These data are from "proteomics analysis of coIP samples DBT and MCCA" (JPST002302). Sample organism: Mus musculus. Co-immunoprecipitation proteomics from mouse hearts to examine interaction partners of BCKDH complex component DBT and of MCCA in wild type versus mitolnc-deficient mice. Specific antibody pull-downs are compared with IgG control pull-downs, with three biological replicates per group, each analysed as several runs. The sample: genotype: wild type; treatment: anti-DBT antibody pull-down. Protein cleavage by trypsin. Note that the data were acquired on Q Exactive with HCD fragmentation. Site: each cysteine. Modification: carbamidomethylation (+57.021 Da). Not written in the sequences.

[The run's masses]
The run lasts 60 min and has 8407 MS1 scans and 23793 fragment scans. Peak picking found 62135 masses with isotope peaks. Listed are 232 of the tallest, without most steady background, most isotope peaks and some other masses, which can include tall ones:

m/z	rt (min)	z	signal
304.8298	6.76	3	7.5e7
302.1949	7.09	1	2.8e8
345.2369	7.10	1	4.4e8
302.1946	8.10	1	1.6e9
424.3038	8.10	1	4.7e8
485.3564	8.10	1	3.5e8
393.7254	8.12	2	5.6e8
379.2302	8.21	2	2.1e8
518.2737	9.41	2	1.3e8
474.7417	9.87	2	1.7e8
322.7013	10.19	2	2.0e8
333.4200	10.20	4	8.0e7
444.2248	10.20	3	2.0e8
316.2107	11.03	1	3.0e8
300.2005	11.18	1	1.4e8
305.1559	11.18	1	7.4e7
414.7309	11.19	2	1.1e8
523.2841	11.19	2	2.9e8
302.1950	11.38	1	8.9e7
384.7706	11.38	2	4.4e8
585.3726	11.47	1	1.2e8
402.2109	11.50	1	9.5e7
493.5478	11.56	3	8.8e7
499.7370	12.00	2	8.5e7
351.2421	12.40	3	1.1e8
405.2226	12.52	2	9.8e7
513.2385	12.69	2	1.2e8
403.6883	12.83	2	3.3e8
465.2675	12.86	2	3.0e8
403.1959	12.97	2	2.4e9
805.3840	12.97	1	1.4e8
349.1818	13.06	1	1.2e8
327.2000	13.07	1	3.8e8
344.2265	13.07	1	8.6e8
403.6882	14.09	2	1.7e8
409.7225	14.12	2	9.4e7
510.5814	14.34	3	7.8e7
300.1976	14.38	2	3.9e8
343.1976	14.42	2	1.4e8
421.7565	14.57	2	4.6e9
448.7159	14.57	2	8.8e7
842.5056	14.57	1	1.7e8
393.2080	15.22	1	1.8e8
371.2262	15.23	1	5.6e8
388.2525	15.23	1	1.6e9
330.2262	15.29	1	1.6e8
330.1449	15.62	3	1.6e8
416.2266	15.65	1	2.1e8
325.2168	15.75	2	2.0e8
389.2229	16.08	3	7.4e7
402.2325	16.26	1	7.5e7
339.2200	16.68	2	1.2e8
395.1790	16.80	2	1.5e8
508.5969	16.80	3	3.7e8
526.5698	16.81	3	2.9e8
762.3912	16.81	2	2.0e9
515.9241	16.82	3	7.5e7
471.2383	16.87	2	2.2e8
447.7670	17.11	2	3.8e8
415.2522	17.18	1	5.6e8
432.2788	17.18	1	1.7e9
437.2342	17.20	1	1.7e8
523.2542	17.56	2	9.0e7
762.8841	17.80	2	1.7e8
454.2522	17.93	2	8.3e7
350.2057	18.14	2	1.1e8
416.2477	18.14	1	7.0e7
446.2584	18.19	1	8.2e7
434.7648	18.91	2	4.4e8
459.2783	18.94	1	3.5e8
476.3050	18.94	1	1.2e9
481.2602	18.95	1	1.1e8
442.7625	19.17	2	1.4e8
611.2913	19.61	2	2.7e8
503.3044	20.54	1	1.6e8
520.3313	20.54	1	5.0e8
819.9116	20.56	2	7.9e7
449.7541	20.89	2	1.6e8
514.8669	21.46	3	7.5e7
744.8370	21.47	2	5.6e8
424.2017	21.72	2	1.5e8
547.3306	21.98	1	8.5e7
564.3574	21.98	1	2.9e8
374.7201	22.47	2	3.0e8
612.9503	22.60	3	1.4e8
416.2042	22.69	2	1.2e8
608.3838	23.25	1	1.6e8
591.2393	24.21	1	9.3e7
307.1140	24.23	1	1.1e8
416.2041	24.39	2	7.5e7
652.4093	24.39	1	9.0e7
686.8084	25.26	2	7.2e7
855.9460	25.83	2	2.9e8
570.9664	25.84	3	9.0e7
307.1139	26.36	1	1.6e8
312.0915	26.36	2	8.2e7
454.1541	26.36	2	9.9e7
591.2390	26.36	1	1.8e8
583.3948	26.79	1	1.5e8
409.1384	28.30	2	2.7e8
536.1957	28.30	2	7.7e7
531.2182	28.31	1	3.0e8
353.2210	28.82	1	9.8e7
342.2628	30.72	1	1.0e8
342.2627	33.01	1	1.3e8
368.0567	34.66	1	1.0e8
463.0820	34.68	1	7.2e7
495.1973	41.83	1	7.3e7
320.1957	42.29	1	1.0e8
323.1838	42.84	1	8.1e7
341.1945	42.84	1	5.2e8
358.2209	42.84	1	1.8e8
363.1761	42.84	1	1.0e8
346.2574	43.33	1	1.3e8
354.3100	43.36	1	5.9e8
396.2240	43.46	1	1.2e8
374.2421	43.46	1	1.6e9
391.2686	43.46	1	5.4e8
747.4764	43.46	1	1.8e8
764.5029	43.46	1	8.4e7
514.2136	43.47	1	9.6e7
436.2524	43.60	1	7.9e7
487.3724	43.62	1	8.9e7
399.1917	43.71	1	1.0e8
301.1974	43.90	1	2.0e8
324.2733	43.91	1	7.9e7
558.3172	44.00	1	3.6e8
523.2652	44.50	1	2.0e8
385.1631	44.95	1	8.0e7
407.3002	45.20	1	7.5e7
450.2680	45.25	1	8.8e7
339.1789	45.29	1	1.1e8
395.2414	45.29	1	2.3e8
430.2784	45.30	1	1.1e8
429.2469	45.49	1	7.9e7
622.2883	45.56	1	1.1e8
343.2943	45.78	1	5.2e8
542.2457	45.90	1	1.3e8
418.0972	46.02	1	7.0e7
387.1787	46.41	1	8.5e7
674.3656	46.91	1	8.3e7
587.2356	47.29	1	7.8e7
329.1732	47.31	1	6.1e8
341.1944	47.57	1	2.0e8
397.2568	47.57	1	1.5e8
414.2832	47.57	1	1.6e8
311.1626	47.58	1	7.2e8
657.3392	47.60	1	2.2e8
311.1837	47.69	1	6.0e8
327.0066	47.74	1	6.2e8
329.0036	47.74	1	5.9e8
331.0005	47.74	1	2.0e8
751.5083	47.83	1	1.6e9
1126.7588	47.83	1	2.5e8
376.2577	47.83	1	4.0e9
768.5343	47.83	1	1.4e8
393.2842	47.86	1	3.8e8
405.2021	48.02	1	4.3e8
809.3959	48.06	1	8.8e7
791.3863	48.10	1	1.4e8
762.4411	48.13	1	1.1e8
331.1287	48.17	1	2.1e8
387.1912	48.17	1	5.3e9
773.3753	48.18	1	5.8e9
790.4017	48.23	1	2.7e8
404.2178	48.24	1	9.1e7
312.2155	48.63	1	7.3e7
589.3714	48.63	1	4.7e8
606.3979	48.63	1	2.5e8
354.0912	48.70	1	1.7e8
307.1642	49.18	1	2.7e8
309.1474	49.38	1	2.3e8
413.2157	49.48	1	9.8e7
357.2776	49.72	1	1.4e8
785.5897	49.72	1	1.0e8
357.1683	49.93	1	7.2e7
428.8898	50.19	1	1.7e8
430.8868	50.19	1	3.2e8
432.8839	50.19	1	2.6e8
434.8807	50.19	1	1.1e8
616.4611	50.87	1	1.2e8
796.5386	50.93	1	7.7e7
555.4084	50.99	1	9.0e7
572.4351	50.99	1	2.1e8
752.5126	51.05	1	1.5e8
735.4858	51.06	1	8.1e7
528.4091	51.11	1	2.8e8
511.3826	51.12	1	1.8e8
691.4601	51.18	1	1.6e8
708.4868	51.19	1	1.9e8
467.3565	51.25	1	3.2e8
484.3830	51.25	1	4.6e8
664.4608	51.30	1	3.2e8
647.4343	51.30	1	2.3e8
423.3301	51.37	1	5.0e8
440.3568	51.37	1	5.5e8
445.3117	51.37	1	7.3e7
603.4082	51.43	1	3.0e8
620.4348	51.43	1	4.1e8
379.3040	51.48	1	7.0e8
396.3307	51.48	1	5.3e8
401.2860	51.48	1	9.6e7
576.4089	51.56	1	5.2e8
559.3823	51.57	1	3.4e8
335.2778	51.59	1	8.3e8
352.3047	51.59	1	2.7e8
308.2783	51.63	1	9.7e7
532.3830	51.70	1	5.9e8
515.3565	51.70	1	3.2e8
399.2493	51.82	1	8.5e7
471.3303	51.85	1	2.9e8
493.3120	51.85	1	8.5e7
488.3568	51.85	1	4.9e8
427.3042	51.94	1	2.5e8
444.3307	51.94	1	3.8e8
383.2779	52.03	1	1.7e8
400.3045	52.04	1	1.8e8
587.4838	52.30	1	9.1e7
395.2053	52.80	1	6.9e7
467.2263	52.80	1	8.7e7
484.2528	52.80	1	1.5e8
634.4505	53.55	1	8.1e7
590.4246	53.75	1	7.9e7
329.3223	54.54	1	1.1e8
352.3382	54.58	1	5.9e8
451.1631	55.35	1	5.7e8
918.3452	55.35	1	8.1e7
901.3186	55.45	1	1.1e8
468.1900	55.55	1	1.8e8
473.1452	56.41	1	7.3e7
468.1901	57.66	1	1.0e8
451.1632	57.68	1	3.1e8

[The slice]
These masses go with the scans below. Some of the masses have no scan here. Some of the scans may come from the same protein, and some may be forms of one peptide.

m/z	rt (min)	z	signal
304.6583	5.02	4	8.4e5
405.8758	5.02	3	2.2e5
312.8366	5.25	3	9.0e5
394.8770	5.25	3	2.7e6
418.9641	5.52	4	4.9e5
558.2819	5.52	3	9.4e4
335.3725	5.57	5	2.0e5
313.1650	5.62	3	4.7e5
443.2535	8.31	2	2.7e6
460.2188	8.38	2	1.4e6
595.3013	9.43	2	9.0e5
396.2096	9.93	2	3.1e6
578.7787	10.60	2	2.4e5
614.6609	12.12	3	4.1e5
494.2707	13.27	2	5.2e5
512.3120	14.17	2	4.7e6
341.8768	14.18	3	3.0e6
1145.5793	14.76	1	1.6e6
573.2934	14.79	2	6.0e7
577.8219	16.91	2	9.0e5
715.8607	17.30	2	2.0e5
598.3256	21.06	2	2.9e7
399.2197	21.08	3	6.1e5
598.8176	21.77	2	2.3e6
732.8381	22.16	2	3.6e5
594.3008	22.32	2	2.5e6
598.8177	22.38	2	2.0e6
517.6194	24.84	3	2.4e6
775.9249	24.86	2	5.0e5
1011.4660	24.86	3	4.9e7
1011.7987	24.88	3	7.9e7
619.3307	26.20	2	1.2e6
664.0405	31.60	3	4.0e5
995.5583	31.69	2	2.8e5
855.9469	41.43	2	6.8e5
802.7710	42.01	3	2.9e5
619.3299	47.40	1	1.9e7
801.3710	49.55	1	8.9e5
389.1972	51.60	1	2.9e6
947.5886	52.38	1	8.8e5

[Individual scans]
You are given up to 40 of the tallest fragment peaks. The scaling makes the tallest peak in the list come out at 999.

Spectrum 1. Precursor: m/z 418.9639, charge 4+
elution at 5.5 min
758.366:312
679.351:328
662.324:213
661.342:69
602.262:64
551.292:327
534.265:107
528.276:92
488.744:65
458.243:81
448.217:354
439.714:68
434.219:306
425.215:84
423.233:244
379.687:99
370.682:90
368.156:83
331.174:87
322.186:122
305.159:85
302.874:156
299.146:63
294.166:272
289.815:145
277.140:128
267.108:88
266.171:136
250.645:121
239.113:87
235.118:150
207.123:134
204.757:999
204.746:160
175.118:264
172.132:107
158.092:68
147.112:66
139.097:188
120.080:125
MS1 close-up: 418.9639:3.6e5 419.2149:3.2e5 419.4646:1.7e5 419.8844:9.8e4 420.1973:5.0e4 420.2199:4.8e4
Sequence: RHPHTEHVQQTFR
Match confidence: secure, 99%
Source protein: Heat shock protein beta-7 (Hspb7, P35385)
Assignments:
- imm F, 120.080
- y1-NH3, 158.092
- y1, 175.118
- HP-CO internal, 207.123
- HP internal, 235.118
- HT internal, 239.113
- a2, 266.171
- EH internal, 267.108
- b2-NH3, 277.140
- b2, 294.166
- b7^3, 299.146
- y2-NH3, 305.159
- y2, 322.186
- y5-H2O^2, 331.174
- HTE internal, 368.156
- b6-H2O^2, 370.682
- b6^2, 379.687
- y3, 423.233
- b7^2, 448.217
- y7^2, 458.243
- b8-H2O^2, 488.744
- b4, 528.276
- y4-NH3, 534.265
- y4, 551.292
- PHTEH internal, 602.262
- y5-H2O, 661.342
- y5-NH3, 662.324
- y5, 679.351
- b6, 758.366

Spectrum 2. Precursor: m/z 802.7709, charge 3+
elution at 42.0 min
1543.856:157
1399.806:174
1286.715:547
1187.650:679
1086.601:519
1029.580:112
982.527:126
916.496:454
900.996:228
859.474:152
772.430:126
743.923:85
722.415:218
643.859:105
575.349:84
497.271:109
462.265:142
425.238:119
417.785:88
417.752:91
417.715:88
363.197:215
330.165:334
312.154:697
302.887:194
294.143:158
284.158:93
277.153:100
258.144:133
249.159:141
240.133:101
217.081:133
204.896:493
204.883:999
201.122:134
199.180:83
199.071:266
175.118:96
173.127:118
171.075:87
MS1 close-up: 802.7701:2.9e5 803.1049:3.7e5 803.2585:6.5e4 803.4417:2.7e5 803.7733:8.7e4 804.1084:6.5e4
Sequence: ESILYGSLGSIVTGLGHFLVTSR
Match confidence: secure, 99%
Source protein: Cytochrome c oxidase assembly protein COX20, mitochondrial (Cox20, Q9D7J4)
Assignments:
- SI-CO internal, 173.127
- y1, 175.118
- b2-H2O, 199.071
- SI internal, 201.122
- b2, 217.081
- GSL-H2O internal, 240.133
- LY-CO internal, 249.159
- GSL internal, 258.144
- LY internal, 277.153
- b3-H2O, 312.154
- b3, 330.165
- y3, 363.197
- b4-H2O, 425.238
- y4, 462.265
- y5, 575.349
- y12^2, 643.859
- y6, 722.415
- y14^2, 743.923
- y15^2, 772.430
- y7, 859.474
- y18^2, 900.996
- y8, 916.496
- y19^2, 982.527
- y9, 1029.580
- y10, 1086.601
- y11, 1187.650
- y12, 1286.715
- y13, 1399.806
- y15, 1543.856

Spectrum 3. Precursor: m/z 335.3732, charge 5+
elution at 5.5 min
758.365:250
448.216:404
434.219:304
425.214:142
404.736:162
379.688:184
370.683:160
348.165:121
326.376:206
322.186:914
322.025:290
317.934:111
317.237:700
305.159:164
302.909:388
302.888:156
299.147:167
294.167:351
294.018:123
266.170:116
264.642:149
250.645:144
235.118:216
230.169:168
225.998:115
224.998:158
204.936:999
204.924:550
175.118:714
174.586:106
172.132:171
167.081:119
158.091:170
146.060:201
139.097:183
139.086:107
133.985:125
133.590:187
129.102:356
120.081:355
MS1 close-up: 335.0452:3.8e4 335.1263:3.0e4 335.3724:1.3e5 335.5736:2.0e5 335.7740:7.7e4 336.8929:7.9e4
The same neutral mass as scan 1, at another charge and at about the same time. Shared peaks include scan 1's b2, b6, b6^2, b7^2, b7^3, y1 and y2.
Sequence: RHPHTEHVQQTFR
Match confidence: secure, 99%
Source protein: Heat shock protein beta-7 (Hspb7, P35385)
Assignments:
- imm F, 120.081
- y1-NH3, 158.091
- y1, 175.118
- b4^2, 264.642
- a2, 266.170
- b2, 294.167
- b7^3, 299.147
- y2-NH3, 305.159
- y2, 322.186
- b6-H2O^2, 370.683
- b6^2, 379.688
- b7^2, 448.216
- b6, 758.365

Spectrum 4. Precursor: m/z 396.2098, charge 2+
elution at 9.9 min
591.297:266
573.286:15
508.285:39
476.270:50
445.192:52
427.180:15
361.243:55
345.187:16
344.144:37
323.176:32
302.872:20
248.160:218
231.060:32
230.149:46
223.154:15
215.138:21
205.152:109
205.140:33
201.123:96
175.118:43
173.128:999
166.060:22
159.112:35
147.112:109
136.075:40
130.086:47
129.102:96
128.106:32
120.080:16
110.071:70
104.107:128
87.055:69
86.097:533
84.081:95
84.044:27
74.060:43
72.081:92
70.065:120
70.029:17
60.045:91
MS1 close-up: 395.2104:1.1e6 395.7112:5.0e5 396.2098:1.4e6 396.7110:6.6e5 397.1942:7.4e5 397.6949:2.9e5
Sequence: SLN(deam)DITK
Match confidence: secure, 99%
Source protein: ATP synthase peripheral stalk subunit OSCP, mitochondrial (Atp5po, Q9DB20)
Assignments:
- a1, 60.045
- imm T, 74.060
- imm K-NH3, 84.081
- imm L/I, 86.097
- y1-H2O, 129.102
- y1-NH3, 130.086
- y1, 147.112
- a2, 173.128
- b2, 201.123
- IT internal, 215.138
- y2-H2O, 230.149
- N(deam)D internal, 231.060
- y2, 248.160
- LN(deam)D internal, 344.144
- y3, 361.243
- N(deam)DIT internal, 445.192
- y4, 476.270
- y5-H2O, 573.286
- y5, 591.297

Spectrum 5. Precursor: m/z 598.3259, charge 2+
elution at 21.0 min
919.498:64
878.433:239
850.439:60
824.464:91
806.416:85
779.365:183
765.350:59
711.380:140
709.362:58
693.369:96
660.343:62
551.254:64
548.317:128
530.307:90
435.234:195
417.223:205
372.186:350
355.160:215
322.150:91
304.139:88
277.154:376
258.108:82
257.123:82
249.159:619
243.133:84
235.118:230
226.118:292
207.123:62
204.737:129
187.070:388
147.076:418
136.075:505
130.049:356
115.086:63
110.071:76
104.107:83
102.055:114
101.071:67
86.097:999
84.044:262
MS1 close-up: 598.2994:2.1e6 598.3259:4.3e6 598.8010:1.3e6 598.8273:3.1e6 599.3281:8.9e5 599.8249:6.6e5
Sequence: IYLPHSLPQQ
Match confidence: secure, 99%
Source protein: ATP synthase F(0) complex subunit 8 (Mtatp8, P03930)
Assignments:
- imm Q-NH3, 84.044
- imm L/I, 86.097
- imm Q, 101.071
- imm H, 110.071
- y1-NH3, 130.049
- imm Y, 136.075
- y1, 147.076
- PH-CO internal, 207.123
- PQ internal, 226.118
- PH internal, 235.118
- a2, 249.159
- y2-H2O, 257.123
- y2-NH3, 258.108
- b2, 277.154
- PHS-H2O internal, 304.139
- PHS internal, 322.150
- y3-NH3, 355.160
- y3, 372.186
- LPHS internal, 435.234
- PHSLPQ internal, 660.343
- b6-H2O, 693.369
- y6, 709.362
- b6, 711.380
- y7, 806.416
- b7, 824.464
- y8, 919.498

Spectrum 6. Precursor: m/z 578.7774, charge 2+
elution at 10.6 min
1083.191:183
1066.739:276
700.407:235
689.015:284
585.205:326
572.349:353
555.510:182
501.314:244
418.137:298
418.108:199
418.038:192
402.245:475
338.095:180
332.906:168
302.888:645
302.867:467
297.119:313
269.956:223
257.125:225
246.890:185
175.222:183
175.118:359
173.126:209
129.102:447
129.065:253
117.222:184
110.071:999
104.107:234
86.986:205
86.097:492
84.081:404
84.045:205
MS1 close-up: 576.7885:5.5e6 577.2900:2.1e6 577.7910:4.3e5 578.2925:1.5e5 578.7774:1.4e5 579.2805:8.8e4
Sequence: (pyro)-QGQCQAVVQR
Match confidence: secure, 99%
Source protein: Telethonin (Tcap, O70548)
Assignments:
- a1, 84.045
- y1, 175.118
- b3, 297.119
- y3, 402.245
- y4, 501.314
- y5, 572.349
- b5, 585.205
- y6, 700.407

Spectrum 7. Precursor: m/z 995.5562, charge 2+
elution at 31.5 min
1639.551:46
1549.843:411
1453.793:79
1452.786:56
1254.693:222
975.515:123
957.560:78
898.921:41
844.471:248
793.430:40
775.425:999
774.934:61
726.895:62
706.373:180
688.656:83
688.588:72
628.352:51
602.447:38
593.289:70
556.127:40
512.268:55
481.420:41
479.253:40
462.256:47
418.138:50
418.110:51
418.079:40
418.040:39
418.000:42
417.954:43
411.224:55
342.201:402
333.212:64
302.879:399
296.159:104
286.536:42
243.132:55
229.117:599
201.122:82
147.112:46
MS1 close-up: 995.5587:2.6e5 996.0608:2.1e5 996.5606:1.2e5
Sequence: VELVPPTPAEIPTAIQ(deam)SVK
Match confidence: secure, 98%
Source protein: ATP synthase F(0) complex subunit g, mitochondrial (Atp5mg, Q9CPQ8)
Assignments:
- y1, 147.112
- a2, 201.122
- b2, 229.117
- EL internal, 243.132
- PPT internal, 296.159
- y3, 333.212
- b3, 342.201
- PAEI internal, 411.224
- y4, 462.256
- PTAIQ(deam) internal, 512.268
- PPTPAE internal, 593.289
- y14^2, 726.895
- y15^2, 775.425
- y8, 844.471
- y9, 957.560
- y12, 1254.693
- y14, 1452.786
- y14 isotope, 1453.793
- y15, 1549.843

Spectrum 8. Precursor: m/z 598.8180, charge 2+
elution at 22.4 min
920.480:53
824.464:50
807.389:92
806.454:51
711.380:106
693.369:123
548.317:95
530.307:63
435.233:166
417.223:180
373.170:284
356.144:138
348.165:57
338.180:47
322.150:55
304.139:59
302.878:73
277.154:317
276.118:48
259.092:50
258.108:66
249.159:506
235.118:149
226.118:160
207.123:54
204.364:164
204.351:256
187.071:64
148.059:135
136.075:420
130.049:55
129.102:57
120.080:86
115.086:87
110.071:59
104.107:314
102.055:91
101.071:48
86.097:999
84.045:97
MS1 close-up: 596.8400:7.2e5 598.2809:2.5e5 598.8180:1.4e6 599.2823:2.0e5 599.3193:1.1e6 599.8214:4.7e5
Compared with scan 5, this peptide measures about 0.98 Da heavier. Recurring here: that scan's b2, b6 and b7. Shifted by that mass: that scan's y1 to 148.059, y3 to 373.170, y7 to 807.389, y8 to 920.480.
Sequence: IYLPHSLPQQ(deam)
Match confidence: secure, 98%
Source protein: ATP synthase F(0) complex subunit 8 (Mtatp8, P03930)
Assignments:
- imm Q-NH3, 84.045
- imm L/I, 86.097
- imm Q, 101.071
- imm H, 110.071
- y1-H2O, 130.049
- imm Y, 136.075
- y1, 148.059
- PH-CO internal, 207.123
- PQ internal, 226.118
- PH internal, 235.118
- a2, 249.159
- y2-H2O, 258.108
- y2-NH3, 259.092
- y2, 276.118
- b2, 277.154
- PHS-H2O internal, 304.139
- PHS internal, 322.150
- HSL internal, 338.180
- y3-NH3, 356.144
- y3, 373.170
- LPHS internal, 435.233
- b6-H2O, 693.369
- b6, 711.380
- b7-H2O, 806.454
- y7, 807.389
- b7, 824.464
- y8, 920.480

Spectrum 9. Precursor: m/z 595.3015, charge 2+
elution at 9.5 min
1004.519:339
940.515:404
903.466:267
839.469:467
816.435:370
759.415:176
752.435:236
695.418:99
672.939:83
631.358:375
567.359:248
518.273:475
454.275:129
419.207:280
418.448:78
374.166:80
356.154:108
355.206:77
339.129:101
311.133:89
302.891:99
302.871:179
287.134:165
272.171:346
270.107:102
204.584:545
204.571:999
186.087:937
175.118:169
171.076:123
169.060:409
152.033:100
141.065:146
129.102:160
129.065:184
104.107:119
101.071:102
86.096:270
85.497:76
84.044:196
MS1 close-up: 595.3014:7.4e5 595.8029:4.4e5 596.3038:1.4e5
Sequence: GQTSGQIVM(ox)PR
Match confidence: secure, 99%
Source protein: Inosine triphosphate pyrophosphatase (Itpa, Q9D892)
Assignments:
- imm Q-NH3, 84.044
- imm L/I, 86.096
- imm Q, 101.071
- b2-NH3, 169.060
- y1, 175.118
- b2, 186.087
- b3-NH3, 270.107
- y2, 272.171
- b3, 287.134
- y3-CH4SO, 355.206
- b4-H2O, 356.154
- b4, 374.166
- y3, 419.207
- y4-CH4SO, 454.275
- y4, 518.273
- y5-CH4SO, 567.359
- y5, 631.358
- y6-CH4SO, 695.418
- y7-CH4SO, 752.435
- y6, 759.415
- y7, 816.435
- y8-CH4SO, 839.469
- y8, 903.466
- y9-CH4SO, 940.515
- y9, 1004.519

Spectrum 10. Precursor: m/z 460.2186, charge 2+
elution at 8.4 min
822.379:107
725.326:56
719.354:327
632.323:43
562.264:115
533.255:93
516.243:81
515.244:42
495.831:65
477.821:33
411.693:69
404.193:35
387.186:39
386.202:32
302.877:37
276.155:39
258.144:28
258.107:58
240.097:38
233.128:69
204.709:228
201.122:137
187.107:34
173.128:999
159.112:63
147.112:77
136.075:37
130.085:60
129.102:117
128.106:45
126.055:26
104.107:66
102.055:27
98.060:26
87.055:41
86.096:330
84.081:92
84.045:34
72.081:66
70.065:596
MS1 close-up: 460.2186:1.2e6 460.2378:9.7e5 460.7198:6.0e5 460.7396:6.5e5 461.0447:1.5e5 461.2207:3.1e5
Sequence: KEEEGAEK
Match confidence: favoured, 65%
Source protein: Thyrotropin-releasing hormone-degrading ectoenzyme (Trhde, Q8K093), if the peptide is right
Assignments:
- imm E-H2O, 84.045
- imm K-NH3, 84.081
- imm E, 102.055
- y1-H2O, 129.102
- y1-NH3, 130.085
- y1, 147.112
- b2, 258.144
- y2, 276.155
- y4-H2O, 386.202
- b3, 387.186
- y5-H2O, 515.244
- y5, 533.255

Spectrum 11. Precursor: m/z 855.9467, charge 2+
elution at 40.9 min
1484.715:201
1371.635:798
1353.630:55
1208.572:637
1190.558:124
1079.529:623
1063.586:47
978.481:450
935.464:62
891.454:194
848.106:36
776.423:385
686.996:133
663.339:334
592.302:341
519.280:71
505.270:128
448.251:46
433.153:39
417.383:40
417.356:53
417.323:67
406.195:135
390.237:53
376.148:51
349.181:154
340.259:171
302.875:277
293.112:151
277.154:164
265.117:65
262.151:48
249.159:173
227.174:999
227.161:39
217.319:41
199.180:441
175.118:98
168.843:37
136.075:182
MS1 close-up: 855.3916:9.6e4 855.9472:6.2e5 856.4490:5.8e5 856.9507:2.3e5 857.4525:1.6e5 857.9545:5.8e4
Sequence: LLIYSTSNLNSGVSSR
Match confidence: favoured, 75%
Assignments:
- imm Y, 136.075
- y1, 175.118
- a2, 199.180
- b2, 227.174
- IY-CO internal, 249.159
- y2, 262.151
- IY internal, 277.154
- b3, 340.259
- y3, 349.181
- LIY internal, 390.237
- y4, 448.251
- y5, 505.270
- y6, 592.302
- y12-H2O, 1190.558
- y12, 1208.572
- y13-H2O, 1353.630
- y13, 1371.635
- y14, 1484.715

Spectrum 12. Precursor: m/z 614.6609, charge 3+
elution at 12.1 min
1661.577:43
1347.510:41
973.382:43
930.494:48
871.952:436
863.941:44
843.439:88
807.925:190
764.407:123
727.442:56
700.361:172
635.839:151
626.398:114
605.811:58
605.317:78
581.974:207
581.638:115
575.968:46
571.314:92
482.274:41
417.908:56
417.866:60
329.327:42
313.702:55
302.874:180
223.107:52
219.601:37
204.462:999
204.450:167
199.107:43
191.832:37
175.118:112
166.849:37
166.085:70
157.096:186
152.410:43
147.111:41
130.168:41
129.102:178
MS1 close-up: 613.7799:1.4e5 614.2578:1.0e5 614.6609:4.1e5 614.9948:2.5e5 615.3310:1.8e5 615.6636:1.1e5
Sequence: VGASKEEREETPIQLR
Match confidence: secure, 99%
Source protein: Telethonin (Tcap, O70548)
Assignments:
- a2, 129.102
- b2, 157.096
- y1, 175.118
- TP internal, 199.107
- y5^2, 313.702
- y9^2, 571.314
- y15^3, 581.638
- y15^3 isotope, 581.974
- y5, 626.398
- y10^2, 635.839
- y11^2, 700.361
- y6, 727.442
- y12^2, 764.407
- y13^2, 807.925
- y14^2, 843.439
- y15^2, 871.952

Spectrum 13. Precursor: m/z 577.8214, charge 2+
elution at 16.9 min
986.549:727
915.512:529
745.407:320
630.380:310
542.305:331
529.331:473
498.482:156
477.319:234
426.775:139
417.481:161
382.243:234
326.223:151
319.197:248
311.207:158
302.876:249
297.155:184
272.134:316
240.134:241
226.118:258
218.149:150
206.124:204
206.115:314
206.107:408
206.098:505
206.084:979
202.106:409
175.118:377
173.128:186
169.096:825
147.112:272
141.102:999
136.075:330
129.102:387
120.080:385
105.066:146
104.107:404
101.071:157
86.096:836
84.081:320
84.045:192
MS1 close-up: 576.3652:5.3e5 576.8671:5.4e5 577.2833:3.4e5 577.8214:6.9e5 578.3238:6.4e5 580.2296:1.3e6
Sequence: APAGIDTPLTAK
Match confidence: secure, 99%
Source protein: Large ribosomal subunit protein mL41 (Mrpl41, Q9CQN7)
Assignments:
- imm K-NH3, 84.081
- imm L/I, 86.096
- y1-H2O, 129.102
- a2, 141.102
- y1, 147.112
- b2, 169.096
- y2, 218.149
- PAG internal, 226.118
- b3, 240.134
- b4, 297.155
- y3, 319.197
- y5, 529.331
- y11^2, 542.305
- y6, 630.380
- y7, 745.407
- y9, 915.512
- y10, 986.549

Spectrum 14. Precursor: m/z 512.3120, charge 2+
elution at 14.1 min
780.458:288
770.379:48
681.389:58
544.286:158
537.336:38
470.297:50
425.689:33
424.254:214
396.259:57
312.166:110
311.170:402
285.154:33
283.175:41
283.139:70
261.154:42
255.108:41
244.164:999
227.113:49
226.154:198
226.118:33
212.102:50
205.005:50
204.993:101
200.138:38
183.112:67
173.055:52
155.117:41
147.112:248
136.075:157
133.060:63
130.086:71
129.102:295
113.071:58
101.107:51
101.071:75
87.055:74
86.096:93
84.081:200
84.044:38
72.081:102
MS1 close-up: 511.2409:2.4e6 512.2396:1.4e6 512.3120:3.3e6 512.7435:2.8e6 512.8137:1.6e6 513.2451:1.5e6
Sequence: (+26)-VGQLLKDPK
Match confidence: probable, 90%
Source protein: ATP synthase peripheral stalk subunit OSCP, mitochondrial (Atp5po, Q9DB20)
Assignments:
- imm V, 72.081
- imm Q-NH3, 84.044
- imm K-NH3, 84.081
- imm L/I, 86.096
- imm Q, 101.071
- imm K, 101.107
- y1-H2O, 129.102
- y1-NH3, 130.086
- y1, 147.112
- a2, 155.117
- b2, 183.112
- y2-H2O, 226.154
- y2, 244.164
- a3, 283.175
- b3, 311.170
- a4, 396.259
- b4, 424.254
- LLKD internal, 470.297
- b5, 537.336
- b7, 780.458

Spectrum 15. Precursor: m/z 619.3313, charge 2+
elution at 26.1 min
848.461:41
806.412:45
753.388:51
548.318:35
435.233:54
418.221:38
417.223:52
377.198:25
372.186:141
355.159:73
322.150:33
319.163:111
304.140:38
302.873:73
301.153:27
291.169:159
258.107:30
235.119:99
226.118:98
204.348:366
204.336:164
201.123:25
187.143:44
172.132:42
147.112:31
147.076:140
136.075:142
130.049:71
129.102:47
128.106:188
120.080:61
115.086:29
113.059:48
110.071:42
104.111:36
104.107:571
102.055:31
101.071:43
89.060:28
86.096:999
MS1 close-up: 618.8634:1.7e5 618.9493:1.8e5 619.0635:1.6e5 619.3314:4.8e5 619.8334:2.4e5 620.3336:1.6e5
Relative to scan 5, this peptide measures about 42.01 Da heavier. Shared peaks include scan 5's y1, y3 and y7. Shifted by that mass: that scan's b2 to 319.163, b6 to 753.388.
Sequence: (ac)-IYLPHSLPQQ
Match confidence: probable, 85%
Source protein: ATP synthase F(0) complex subunit 8 (Mtatp8, P03930)
Assignments:
- imm L/I, 86.096
- imm Q, 101.071
- imm H, 110.071
- a1, 128.106
- y1-NH3, 130.049
- imm Y, 136.075
- y1, 147.076
- SL internal, 201.123
- PQ internal, 226.118
- PH internal, 235.119
- y2-NH3, 258.107
- a2, 291.169
- b2-H2O, 301.153
- PHS-H2O internal, 304.140
- b2, 319.163
- PHS internal, 322.150
- y3-NH3, 355.159
- y3, 372.186
- b6^2, 377.198
- LPHS internal, 435.233
- b6, 753.388
- y7, 806.412
- b7-H2O, 848.461

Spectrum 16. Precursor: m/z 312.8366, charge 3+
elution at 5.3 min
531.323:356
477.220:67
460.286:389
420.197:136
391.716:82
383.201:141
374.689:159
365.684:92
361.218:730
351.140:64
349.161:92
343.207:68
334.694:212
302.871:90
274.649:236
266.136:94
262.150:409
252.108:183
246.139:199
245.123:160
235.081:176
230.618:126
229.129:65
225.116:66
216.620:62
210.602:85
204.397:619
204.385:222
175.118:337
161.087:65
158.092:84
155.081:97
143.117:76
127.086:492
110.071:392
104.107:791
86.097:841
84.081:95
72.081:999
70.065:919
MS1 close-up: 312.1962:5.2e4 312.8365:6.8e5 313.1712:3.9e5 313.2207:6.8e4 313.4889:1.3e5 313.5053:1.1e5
Sequence: GPNHAVVSR
Match confidence: secure, 99%
Source protein: Serotransferrin (TF, Q29443, Bos taurus), a common contaminant
Assignments:
- imm P, 70.065
- imm V, 72.081
- imm H, 110.071
- a2, 127.086
- b2, 155.081
- y1-NH3, 158.092
- y1, 175.118
- y2-NH3, 245.123
- NH internal, 252.108
- y2, 262.150
- y6^2, 334.694
- y3-H2O, 343.207
- PNH internal, 349.161
- y3, 361.218
- y7-NH3^2, 383.201
- y7^2, 391.716
- PNHA internal, 420.197
- y4, 460.286
- b5, 477.220
- y5, 531.323

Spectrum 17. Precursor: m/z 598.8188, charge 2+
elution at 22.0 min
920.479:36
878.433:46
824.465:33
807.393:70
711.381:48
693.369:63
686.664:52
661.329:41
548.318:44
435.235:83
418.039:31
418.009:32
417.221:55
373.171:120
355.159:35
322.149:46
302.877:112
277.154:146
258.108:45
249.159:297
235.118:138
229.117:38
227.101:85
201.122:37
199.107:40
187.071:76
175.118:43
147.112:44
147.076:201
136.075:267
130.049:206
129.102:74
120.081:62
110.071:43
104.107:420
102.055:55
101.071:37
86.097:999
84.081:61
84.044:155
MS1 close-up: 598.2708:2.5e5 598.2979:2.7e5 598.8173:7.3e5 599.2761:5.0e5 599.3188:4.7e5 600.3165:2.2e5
The same precursor as scan 8 and at about the same time. A modification may sit on another residue here, which would move the fragments between the two sites. Recurring here: that scan's b2, b6, b7, y3, y7 and y8.
Sequence: IYLPHSLPQ(deam)Q
Match confidence: probable, 90%
Runners-up: IYLPHSLPQQ(deam), outside chance, 5%
These differ only in where the modification sits.
Source protein: ATP synthase F(0) complex subunit 8 (Mtatp8, P03930)
Assignments (best match):
- imm Q-NH3, 84.044
- imm L/I, 86.097
- imm Q, 101.071
- imm H, 110.071
- y1-NH3, 130.049
- imm Y, 136.075
- y1, 147.076
- PQ(deam)-CO internal, 199.107
- SL internal, 201.122
- PQ(deam) internal, 227.101
- PH internal, 235.118
- a2, 249.159
- y2-H2O, 258.108
- b2, 277.154
- PHS internal, 322.149
- y3-H2O, 355.159
- y3, 373.171
- LPHS internal, 435.235
- PHSLPQ(deam) internal, 661.329
- b6-H2O, 693.369
- b6, 711.381
- y7, 807.393
- b7, 824.465
- y8, 920.479

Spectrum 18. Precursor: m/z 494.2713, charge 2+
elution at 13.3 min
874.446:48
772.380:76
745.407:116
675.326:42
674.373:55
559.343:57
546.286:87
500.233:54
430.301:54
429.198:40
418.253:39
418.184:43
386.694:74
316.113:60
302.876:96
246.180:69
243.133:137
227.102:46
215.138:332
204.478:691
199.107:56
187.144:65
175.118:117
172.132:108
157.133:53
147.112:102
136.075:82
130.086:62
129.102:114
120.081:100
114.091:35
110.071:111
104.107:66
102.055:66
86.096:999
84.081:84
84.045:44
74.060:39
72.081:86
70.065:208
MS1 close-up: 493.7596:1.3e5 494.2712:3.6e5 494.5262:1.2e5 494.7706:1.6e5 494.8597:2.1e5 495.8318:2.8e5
Sequence: LEADALEVK
Match confidence: secure, 99%
Source protein: Early endosome antigen 1 (Eea1, Q8BL66)
Assignments:
- imm V, 72.081
- imm E-H2O, 84.045
- imm K-NH3, 84.081
- imm L/I, 86.096
- imm E, 102.055
- y1-H2O, 129.102
- y1-NH3, 130.086
- y1, 147.112
- a2, 215.138
- b2, 243.133
- y2, 246.180
- EAD internal, 316.113
- b4, 429.198
- b5, 500.233
- y5, 559.343
- y6, 674.373
- y7, 745.407
- y8, 874.446

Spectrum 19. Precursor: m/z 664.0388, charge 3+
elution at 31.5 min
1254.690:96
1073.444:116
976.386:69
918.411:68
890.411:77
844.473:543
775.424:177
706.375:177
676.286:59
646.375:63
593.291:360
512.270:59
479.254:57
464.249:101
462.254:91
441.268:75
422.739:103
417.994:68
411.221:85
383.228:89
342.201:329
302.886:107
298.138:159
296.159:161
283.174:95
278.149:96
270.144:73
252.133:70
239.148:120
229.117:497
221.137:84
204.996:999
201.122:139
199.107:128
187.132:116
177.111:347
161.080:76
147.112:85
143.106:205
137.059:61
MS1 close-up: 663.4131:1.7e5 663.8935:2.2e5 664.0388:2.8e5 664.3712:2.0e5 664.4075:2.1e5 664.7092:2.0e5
The same neutral mass as scan 7, at another charge and at about the same time. Recurring here: scan 7's b2, b3, y1, y4, y8, y12 and y15^2.
Sequence: VELVPPTPAEIPTAIQ(deam)SVK
Match confidence: probable, 85%
Source protein: ATP synthase F(0) complex subunit g, mitochondrial (Atp5mg, Q9CPQ8)
Assignments:
- y1, 147.112
- a2, 201.122
- b2, 229.117
- TPA-H2O internal, 252.133
- TPA internal, 270.144
- PPT-H2O internal, 278.149
- PPT internal, 296.159
- PAE internal, 298.138
- b3, 342.201
- IPTA internal, 383.228
- PAEI internal, 411.221
- y8^2, 422.739
- b4, 441.268
- y4, 462.254
- PPTPA internal, 464.249
- PTAIQ(deam) internal, 512.270
- PPTPAE internal, 593.291
- y6, 646.375
- y15^2, 775.424
- y8, 844.473
- y12, 1254.690

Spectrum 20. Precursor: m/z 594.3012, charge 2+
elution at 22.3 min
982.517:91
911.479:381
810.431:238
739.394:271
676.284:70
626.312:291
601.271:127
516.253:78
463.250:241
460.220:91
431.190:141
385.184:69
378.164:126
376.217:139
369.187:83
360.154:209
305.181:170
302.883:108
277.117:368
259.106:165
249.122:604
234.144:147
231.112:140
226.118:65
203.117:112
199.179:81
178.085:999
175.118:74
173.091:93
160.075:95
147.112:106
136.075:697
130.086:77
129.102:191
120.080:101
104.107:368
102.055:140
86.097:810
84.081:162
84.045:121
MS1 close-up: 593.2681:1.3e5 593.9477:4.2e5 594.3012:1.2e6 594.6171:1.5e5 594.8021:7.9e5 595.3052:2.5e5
Sequence: (ac)-YATALYSAASK
Match confidence: probable, 85%
Source protein: ATP synthase peripheral stalk subunit OSCP, mitochondrial (Atp5po, Q9DB20)
Assignments:
- imm K-NH3, 84.081
- imm L/I, 86.097
- y1-H2O, 129.102
- y1-NH3, 130.086
- imm Y, 136.075
- y1, 147.112
- AT internal, 173.091
- a1, 178.085
- y2, 234.144
- a2, 249.122
- b2-H2O, 259.106
- b2, 277.117
- y3, 305.181
- b3-H2O, 360.154
- y4, 376.217
- b3, 378.164
- b4-H2O, 431.190
- y5, 463.250
- y6, 626.312
- y7, 739.394
- y8, 810.431
- y9, 911.479
- y10, 982.517

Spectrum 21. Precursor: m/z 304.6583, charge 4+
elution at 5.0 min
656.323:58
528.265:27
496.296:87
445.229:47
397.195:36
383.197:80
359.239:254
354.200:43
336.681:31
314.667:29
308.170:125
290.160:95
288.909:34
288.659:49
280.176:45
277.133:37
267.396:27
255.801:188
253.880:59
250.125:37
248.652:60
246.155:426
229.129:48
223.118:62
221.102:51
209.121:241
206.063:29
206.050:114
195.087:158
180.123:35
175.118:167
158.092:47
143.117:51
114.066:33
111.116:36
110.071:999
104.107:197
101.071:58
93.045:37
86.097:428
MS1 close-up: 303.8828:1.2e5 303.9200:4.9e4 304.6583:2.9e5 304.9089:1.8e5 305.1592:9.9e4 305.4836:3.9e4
Sequence: HGIHM(ox)QHIAR
Match confidence: secure, 99%
Source protein: Low molecular weight phosphotyrosine protein phosphatase (Acp1, Q9D358)
Assignments:
- imm L/I, 86.097
- imm Q, 101.071
- imm H, 110.071
- y1-NH3, 158.092
- y1, 175.118
- y3^2, 180.123
- b2, 195.087
- b4^2, 223.118
- y2-NH3, 229.129
- y2, 246.155
- y4^2, 248.652
- a3, 280.176
- precursor-CH4SO^4, 288.659
- precursor-CH4SO^4 isotope, 288.909
- b3-H2O, 290.160
- b3, 308.170
- y3, 359.239
- b4, 445.229
- y4, 496.296
- b5-CH4SO, 528.265
- b6-CH4SO, 656.323

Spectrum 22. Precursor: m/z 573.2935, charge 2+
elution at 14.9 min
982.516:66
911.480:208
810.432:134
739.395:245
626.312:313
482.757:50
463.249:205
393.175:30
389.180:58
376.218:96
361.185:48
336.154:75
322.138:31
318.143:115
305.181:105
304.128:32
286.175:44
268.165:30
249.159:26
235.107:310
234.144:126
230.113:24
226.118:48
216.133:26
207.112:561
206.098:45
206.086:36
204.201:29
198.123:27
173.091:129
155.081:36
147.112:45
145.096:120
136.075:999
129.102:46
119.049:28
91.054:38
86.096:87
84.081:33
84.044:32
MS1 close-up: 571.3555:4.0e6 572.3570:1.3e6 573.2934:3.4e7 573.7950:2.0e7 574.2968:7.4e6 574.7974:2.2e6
Against scan 20, the neutral mass is about 42.02 Da lighter. Recurring here: scan 20's y3, y4, y5, y6, y7, y8, y9 and y10. Moved by the same mass: scan 20's b2 to 235.107, b3 to 336.154.
Sequence: YATALYSAASK
Match confidence: secure, 99%
Source protein: ATP synthase peripheral stalk subunit OSCP, mitochondrial (Atp5po, Q9DB20)
Assignments:
- imm K-NH3, 84.081
- imm L/I, 86.096
- y1-H2O, 129.102
- imm Y, 136.075
- AT-CO internal, 145.096
- y1, 147.112
- AT-H2O internal, 155.081
- AT internal, 173.091
- a2, 207.112
- y2-H2O, 216.133
- SAA internal, 230.113
- y2, 234.144
- b2, 235.107
- TAL-H2O internal, 268.165
- TAL internal, 286.175
- YSA-H2O internal, 304.128
- y3, 305.181
- b3-H2O, 318.143
- YSA internal, 322.138
- b3, 336.154
- y4, 376.218
- b4-H2O, 389.180
- YSAA internal, 393.175
- y5, 463.249
- y10-H2O^2, 482.757
- y6, 626.312
- y7, 739.395
- y8, 810.432
- y9, 911.480
- y10, 982.516

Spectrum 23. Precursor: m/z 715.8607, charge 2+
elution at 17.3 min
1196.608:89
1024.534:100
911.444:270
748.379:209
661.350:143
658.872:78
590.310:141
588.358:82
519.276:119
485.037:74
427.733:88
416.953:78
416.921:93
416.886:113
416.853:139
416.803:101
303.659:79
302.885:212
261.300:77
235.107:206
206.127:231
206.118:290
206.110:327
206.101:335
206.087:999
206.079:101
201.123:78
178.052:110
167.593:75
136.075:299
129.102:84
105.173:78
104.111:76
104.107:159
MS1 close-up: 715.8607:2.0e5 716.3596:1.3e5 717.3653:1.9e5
Against scan 22, the neutral mass is about 285.13 Da heavier. Shared peaks include scan 22's b2. Moved by the same mass: scan 22's y2 to 519.276 (y4 here), y3 to 590.310 (y5 here), y4 to 661.350 (y6 here), y5 to 748.379 (y7 here), y6 to 911.444 (y8 here).
Sequence: YATALYSAASK(fo)EK
Match confidence: favoured, 75%
Runners-up: YATALYSAAS(fo)KEK, outside chance, 10%
These differ only in where the modification sits.
Source protein: ATP synthase peripheral stalk subunit OSCP, mitochondrial (Atp5po, Q9DB20)
Assignments (best match):
- y1-H2O, 129.102
- imm Y, 136.075
- b2, 235.107
- y4, 519.276
- y5, 590.310
- y6, 661.350
- y7, 748.379
- y8, 911.444
- y9, 1024.534
- y11, 1196.608

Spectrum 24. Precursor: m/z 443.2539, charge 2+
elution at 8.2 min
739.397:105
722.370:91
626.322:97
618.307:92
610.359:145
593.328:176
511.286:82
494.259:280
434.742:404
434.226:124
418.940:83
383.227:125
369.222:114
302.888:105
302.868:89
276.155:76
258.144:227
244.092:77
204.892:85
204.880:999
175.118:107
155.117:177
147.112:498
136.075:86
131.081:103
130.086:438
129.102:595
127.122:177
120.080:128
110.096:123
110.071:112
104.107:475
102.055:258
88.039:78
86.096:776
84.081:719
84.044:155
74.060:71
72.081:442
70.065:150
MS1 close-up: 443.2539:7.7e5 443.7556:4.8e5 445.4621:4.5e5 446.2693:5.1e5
Sequence: (+26)-KLDQVEK
Match confidence: probable, 90%
Source protein: ATP synthase peripheral stalk subunit OSCP, mitochondrial (Atp5po, Q9DB20)
Assignments:
- imm V, 72.081
- imm E-H2O, 84.044
- imm K-NH3, 84.081
- imm L/I, 86.096
- imm D, 88.039
- imm E, 102.055
- a1, 127.122
- y1-H2O, 129.102
- y1-NH3, 130.086
- y1, 147.112
- b1, 155.117
- DQ internal, 244.092
- y2-H2O, 258.144
- y2, 276.155
- b3, 383.227
- precursor-NH3^2, 434.742
- b4-NH3, 494.259
- b4, 511.286
- b5-NH3, 593.328
- b5, 610.359
- y5, 618.307
- b6-NH3, 722.370
- b6, 739.397

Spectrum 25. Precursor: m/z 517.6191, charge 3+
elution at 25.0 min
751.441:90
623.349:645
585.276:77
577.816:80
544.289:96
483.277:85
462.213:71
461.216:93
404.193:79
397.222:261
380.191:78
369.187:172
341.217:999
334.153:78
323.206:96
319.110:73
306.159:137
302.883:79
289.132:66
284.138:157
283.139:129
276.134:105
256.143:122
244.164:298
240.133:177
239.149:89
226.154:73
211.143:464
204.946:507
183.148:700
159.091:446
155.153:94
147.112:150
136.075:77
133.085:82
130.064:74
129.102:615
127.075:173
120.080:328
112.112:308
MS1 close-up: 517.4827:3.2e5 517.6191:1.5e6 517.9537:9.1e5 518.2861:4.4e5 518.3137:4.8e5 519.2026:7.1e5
Sequence: (+26)-LAWFQQKPGQPPK
Match confidence: probable, 85%
Assignments:
- a1, 112.112
- imm F, 120.080
- y1-H2O, 129.102
- y1, 147.112
- imm W, 159.091
- a2, 183.148
- b2, 211.143
- y2-H2O, 226.154
- y2, 244.164
- FQ internal, 276.134
- PGQ internal, 283.139
- WF-CO internal, 306.159
- y3-H2O, 323.206
- WF internal, 334.153
- y3, 341.217
- PGQP internal, 380.191
- b3, 397.222
- FQQ internal, 404.193
- WFQ internal, 462.213
- b4, 544.289
- y10^2, 577.816
- y6, 623.349
- y7, 751.441

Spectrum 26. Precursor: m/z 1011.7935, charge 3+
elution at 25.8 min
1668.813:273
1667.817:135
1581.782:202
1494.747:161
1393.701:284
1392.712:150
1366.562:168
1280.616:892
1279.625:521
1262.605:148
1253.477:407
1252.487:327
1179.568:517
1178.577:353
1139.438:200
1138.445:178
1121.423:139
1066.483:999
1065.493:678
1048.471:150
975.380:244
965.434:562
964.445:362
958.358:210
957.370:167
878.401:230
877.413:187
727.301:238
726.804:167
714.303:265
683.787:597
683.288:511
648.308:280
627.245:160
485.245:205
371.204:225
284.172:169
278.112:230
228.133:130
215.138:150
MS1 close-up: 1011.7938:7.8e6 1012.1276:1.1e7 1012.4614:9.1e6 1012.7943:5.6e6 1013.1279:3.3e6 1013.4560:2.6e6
Sequence: TPQNSADCTYNLSSTLTLTSTQ(deam)YNSHK
Match confidence: probable, 90%
Assignments:
- TL internal, 215.138
- NL internal, 228.133
- YN internal, 278.112
- y2, 284.172
- y3, 371.204
- y4, 485.245
- y5, 648.308
- b7, 714.303
- y7, 878.401
- b9-H2O, 957.370
- b9-NH3, 958.358
- y8, 965.434
- b9, 975.380
- y9-H2O, 1048.471
- y9, 1066.483
- b10-NH3, 1121.423
- b10, 1138.445
- y10, 1179.568
- b11, 1252.487
- y11-H2O, 1262.605
- y11, 1280.616
- y12, 1393.701
- y13, 1494.747
- y14, 1581.782
- y15, 1668.813

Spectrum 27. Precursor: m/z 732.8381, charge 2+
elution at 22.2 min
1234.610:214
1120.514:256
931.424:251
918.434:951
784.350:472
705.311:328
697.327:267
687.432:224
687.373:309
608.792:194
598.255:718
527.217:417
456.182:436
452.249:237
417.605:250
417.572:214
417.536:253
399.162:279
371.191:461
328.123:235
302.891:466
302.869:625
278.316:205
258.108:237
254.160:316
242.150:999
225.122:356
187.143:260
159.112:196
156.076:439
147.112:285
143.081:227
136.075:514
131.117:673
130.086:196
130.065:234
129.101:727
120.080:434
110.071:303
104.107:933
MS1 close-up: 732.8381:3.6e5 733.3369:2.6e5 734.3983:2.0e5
Sequence: LQEYFSVAAGAGDH
Match confidence: secure, 99%
Source protein: Inosine triphosphate pyrophosphatase (Itpa, Q9D892)
Assignments:
- imm H, 110.071
- imm F, 120.080
- imm Y, 136.075
- AA internal, 143.081
- y1, 156.076
- b2-NH3, 225.122
- b2, 242.150
- QE internal, 258.108
- y3, 328.123
- b3, 371.191
- y4, 399.162
- y5, 456.182
- y6, 527.217
- y7, 598.255
- y8, 697.327
- y9, 784.350
- y10, 931.424
- b11-NH3, 1120.514

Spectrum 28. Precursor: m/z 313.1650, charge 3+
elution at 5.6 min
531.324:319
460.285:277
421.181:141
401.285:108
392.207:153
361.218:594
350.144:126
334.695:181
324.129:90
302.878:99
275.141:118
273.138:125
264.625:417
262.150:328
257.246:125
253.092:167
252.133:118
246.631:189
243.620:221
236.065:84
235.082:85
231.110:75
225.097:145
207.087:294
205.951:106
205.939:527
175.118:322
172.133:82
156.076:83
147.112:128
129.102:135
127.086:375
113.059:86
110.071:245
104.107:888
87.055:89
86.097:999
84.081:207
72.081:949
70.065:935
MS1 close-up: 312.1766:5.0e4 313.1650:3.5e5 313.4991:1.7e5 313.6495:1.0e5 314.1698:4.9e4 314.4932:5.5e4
Relative to scan 16, the neutral mass is about 0.99 Da heavier. The peaks in common include that scan's y1, y2, y3, y4, y5 and y6^2. Shifted by that mass, divided by the ion's charge: that scan's y7^2 to 392.207.
Sequence: GPN(deam)HAVVSR
Match confidence: secure, 98%
Source protein: Serotransferrin (TF, Q29443, Bos taurus), a common contaminant
Assignments:
- imm P, 70.065
- imm V, 72.081
- imm H, 110.071
- a2, 127.086
- y1, 175.118
- N(deam)H-CO internal, 225.097
- N(deam)H internal, 253.092
- y2, 262.150
- N(deam)HA internal, 324.129
- y6^2, 334.695
- PN(deam)H internal, 350.144
- y3, 361.218
- y7^2, 392.207
- PN(deam)HA internal, 421.181
- y4, 460.285
- y5, 531.324

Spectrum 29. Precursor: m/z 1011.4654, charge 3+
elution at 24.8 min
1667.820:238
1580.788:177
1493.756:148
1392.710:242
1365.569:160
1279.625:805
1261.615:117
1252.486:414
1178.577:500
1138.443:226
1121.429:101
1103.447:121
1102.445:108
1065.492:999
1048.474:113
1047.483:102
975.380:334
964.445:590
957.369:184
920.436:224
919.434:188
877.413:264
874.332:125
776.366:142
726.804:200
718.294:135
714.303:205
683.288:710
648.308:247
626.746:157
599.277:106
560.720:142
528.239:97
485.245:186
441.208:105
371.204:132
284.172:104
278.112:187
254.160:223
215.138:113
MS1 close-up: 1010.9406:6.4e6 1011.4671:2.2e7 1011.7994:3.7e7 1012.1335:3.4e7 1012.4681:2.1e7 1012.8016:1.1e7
Against scan 26, the neutral mass is about 0.98 Da lighter. The peaks in common include scan 26's b7, b9, b10, b11, y2, y3, y4 and y5. Moved by the same mass: scan 26's y7 to 877.413, y8 to 964.445, y9 to 1065.492, y10 to 1178.577, y11 to 1279.625.
Sequence: TPQNSADCTYNLSSTLTLTSTQYNSHK
Match confidence: uncertain, 50%
Runners-up: PTQNSADCTYNLSSTLTLTSTQYNSHK, uncertain, 50%
These differ by one swap of neighbours.
Assignments (best match):
- TL internal, 215.138
- YN internal, 278.112
- y2, 284.172
- y3, 371.204
- b4, 441.208
- y4, 485.245
- b5, 528.239
- b6, 599.277
- y5, 648.308
- b7, 714.303
- y6, 776.366
- b8, 874.332
- y7, 877.413
- b9-H2O, 957.369
- y8, 964.445
- b9, 975.380
- y9-H2O, 1047.483
- y9-NH3, 1048.474
- y9, 1065.492
- b10, 1138.443
- y10, 1178.577
- b11, 1252.486
- y11-H2O, 1261.615
- y11, 1279.625
- b12, 1365.569
- y12, 1392.710
- y13, 1493.756
- y14, 1580.788
- y15, 1667.820

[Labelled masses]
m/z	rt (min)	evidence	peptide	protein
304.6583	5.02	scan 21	HGIHM(ox)QHIAR	Acp1
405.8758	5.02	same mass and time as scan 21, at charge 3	HGIHM(ox)QHIAR	Acp1
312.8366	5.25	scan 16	GPNHAVVSR	TF of Bos taurus, a contaminant
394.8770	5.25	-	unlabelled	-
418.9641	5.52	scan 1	RHPHTEHVQQTFR	Hspb7
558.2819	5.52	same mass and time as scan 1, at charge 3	RHPHTEHVQQTFR	Hspb7
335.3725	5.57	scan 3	RHPHTEHVQQTFR	Hspb7
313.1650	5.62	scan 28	GPN(deam)HAVVSR	TF of Bos taurus, a contaminant
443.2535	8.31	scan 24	(+26)-KLDQVEK	Atp5po
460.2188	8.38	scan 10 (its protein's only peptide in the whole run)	KEEEGAEK (uncertain)	Trhde, if the peptide is right (rests on one peptide)
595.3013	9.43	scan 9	GQTSGQIVM(ox)PR	Itpa
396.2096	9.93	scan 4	SLN(deam)DITK	Atp5po
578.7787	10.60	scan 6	(pyro)-QGQCQAVVQR	Tcap
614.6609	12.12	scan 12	VGASKEEREETPIQLR	Tcap
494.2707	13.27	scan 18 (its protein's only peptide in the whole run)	LEADALEVK	Eea1 (rests on one peptide)
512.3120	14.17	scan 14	(+26)-VGQLLKDPK	Atp5po
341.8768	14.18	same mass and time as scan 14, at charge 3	(+26)-VGQLLKDPK	Atp5po
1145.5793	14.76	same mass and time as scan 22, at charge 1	YATALYSAASK	Atp5po
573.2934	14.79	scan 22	YATALYSAASK	Atp5po
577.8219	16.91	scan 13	APAGIDTPLTAK	Mrpl41
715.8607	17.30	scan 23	YATALYSAASK(fo)EK (site uncertain)	Atp5po
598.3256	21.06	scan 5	IYLPHSLPQQ	Mtatp8
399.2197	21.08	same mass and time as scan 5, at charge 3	IYLPHSLPQQ	Mtatp8
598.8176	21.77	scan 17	IYLPHSLPQ(deam)Q (site uncertain)	Mtatp8
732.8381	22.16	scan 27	LQEYFSVAAGAGDH	Itpa
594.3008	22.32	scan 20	(ac)-YATALYSAASK	Atp5po
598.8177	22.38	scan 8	IYLPHSLPQQ(deam)	Mtatp8
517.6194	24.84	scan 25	(+26)-LAWFQQKPGQPPK	-
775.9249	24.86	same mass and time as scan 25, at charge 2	(+26)-LAWFQQKPGQPPK	-
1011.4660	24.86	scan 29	TPQNSADCTYNLSSTLTLTSTQYNSHK (uncertain)	-
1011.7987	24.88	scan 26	TPQNSADCTYNLSSTLTLTSTQ(deam)YNSHK	-
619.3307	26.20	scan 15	(ac)-IYLPHSLPQQ	Mtatp8
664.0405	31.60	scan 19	VELVPPTPAEIPTAIQ(deam)SVK	Atp5mg
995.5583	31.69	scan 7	VELVPPTPAEIPTAIQ(deam)SVK	Atp5mg
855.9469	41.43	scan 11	LLIYSTSNLNSGVSSR (uncertain)	-
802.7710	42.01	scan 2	ESILYGSLGSIVTGLGHFLVTSR	Cox20
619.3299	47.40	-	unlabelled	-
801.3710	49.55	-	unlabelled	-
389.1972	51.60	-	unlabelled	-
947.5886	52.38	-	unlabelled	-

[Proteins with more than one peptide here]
- Scans 4, 14, 20, 22, 23 and 24: 5 peptides of ATP synthase peripheral stalk subunit OSCP, mitochondrial (Atp5po, Q9DB20). These scans cover residues 41-60, 65-73 and 91-97 of its 213 residues.
- Scans 6 and 12: 2 peptides of Telethonin (Tcap, O70548). These scans cover residues 54-63 and 99-114 of its 167 residues.
- Scans 9 and 27: 2 peptides of Inosine triphosphate pyrophosphatase (Itpa, Q9D892). These scans cover residues 134-144 and 185-198 of its 198 residues.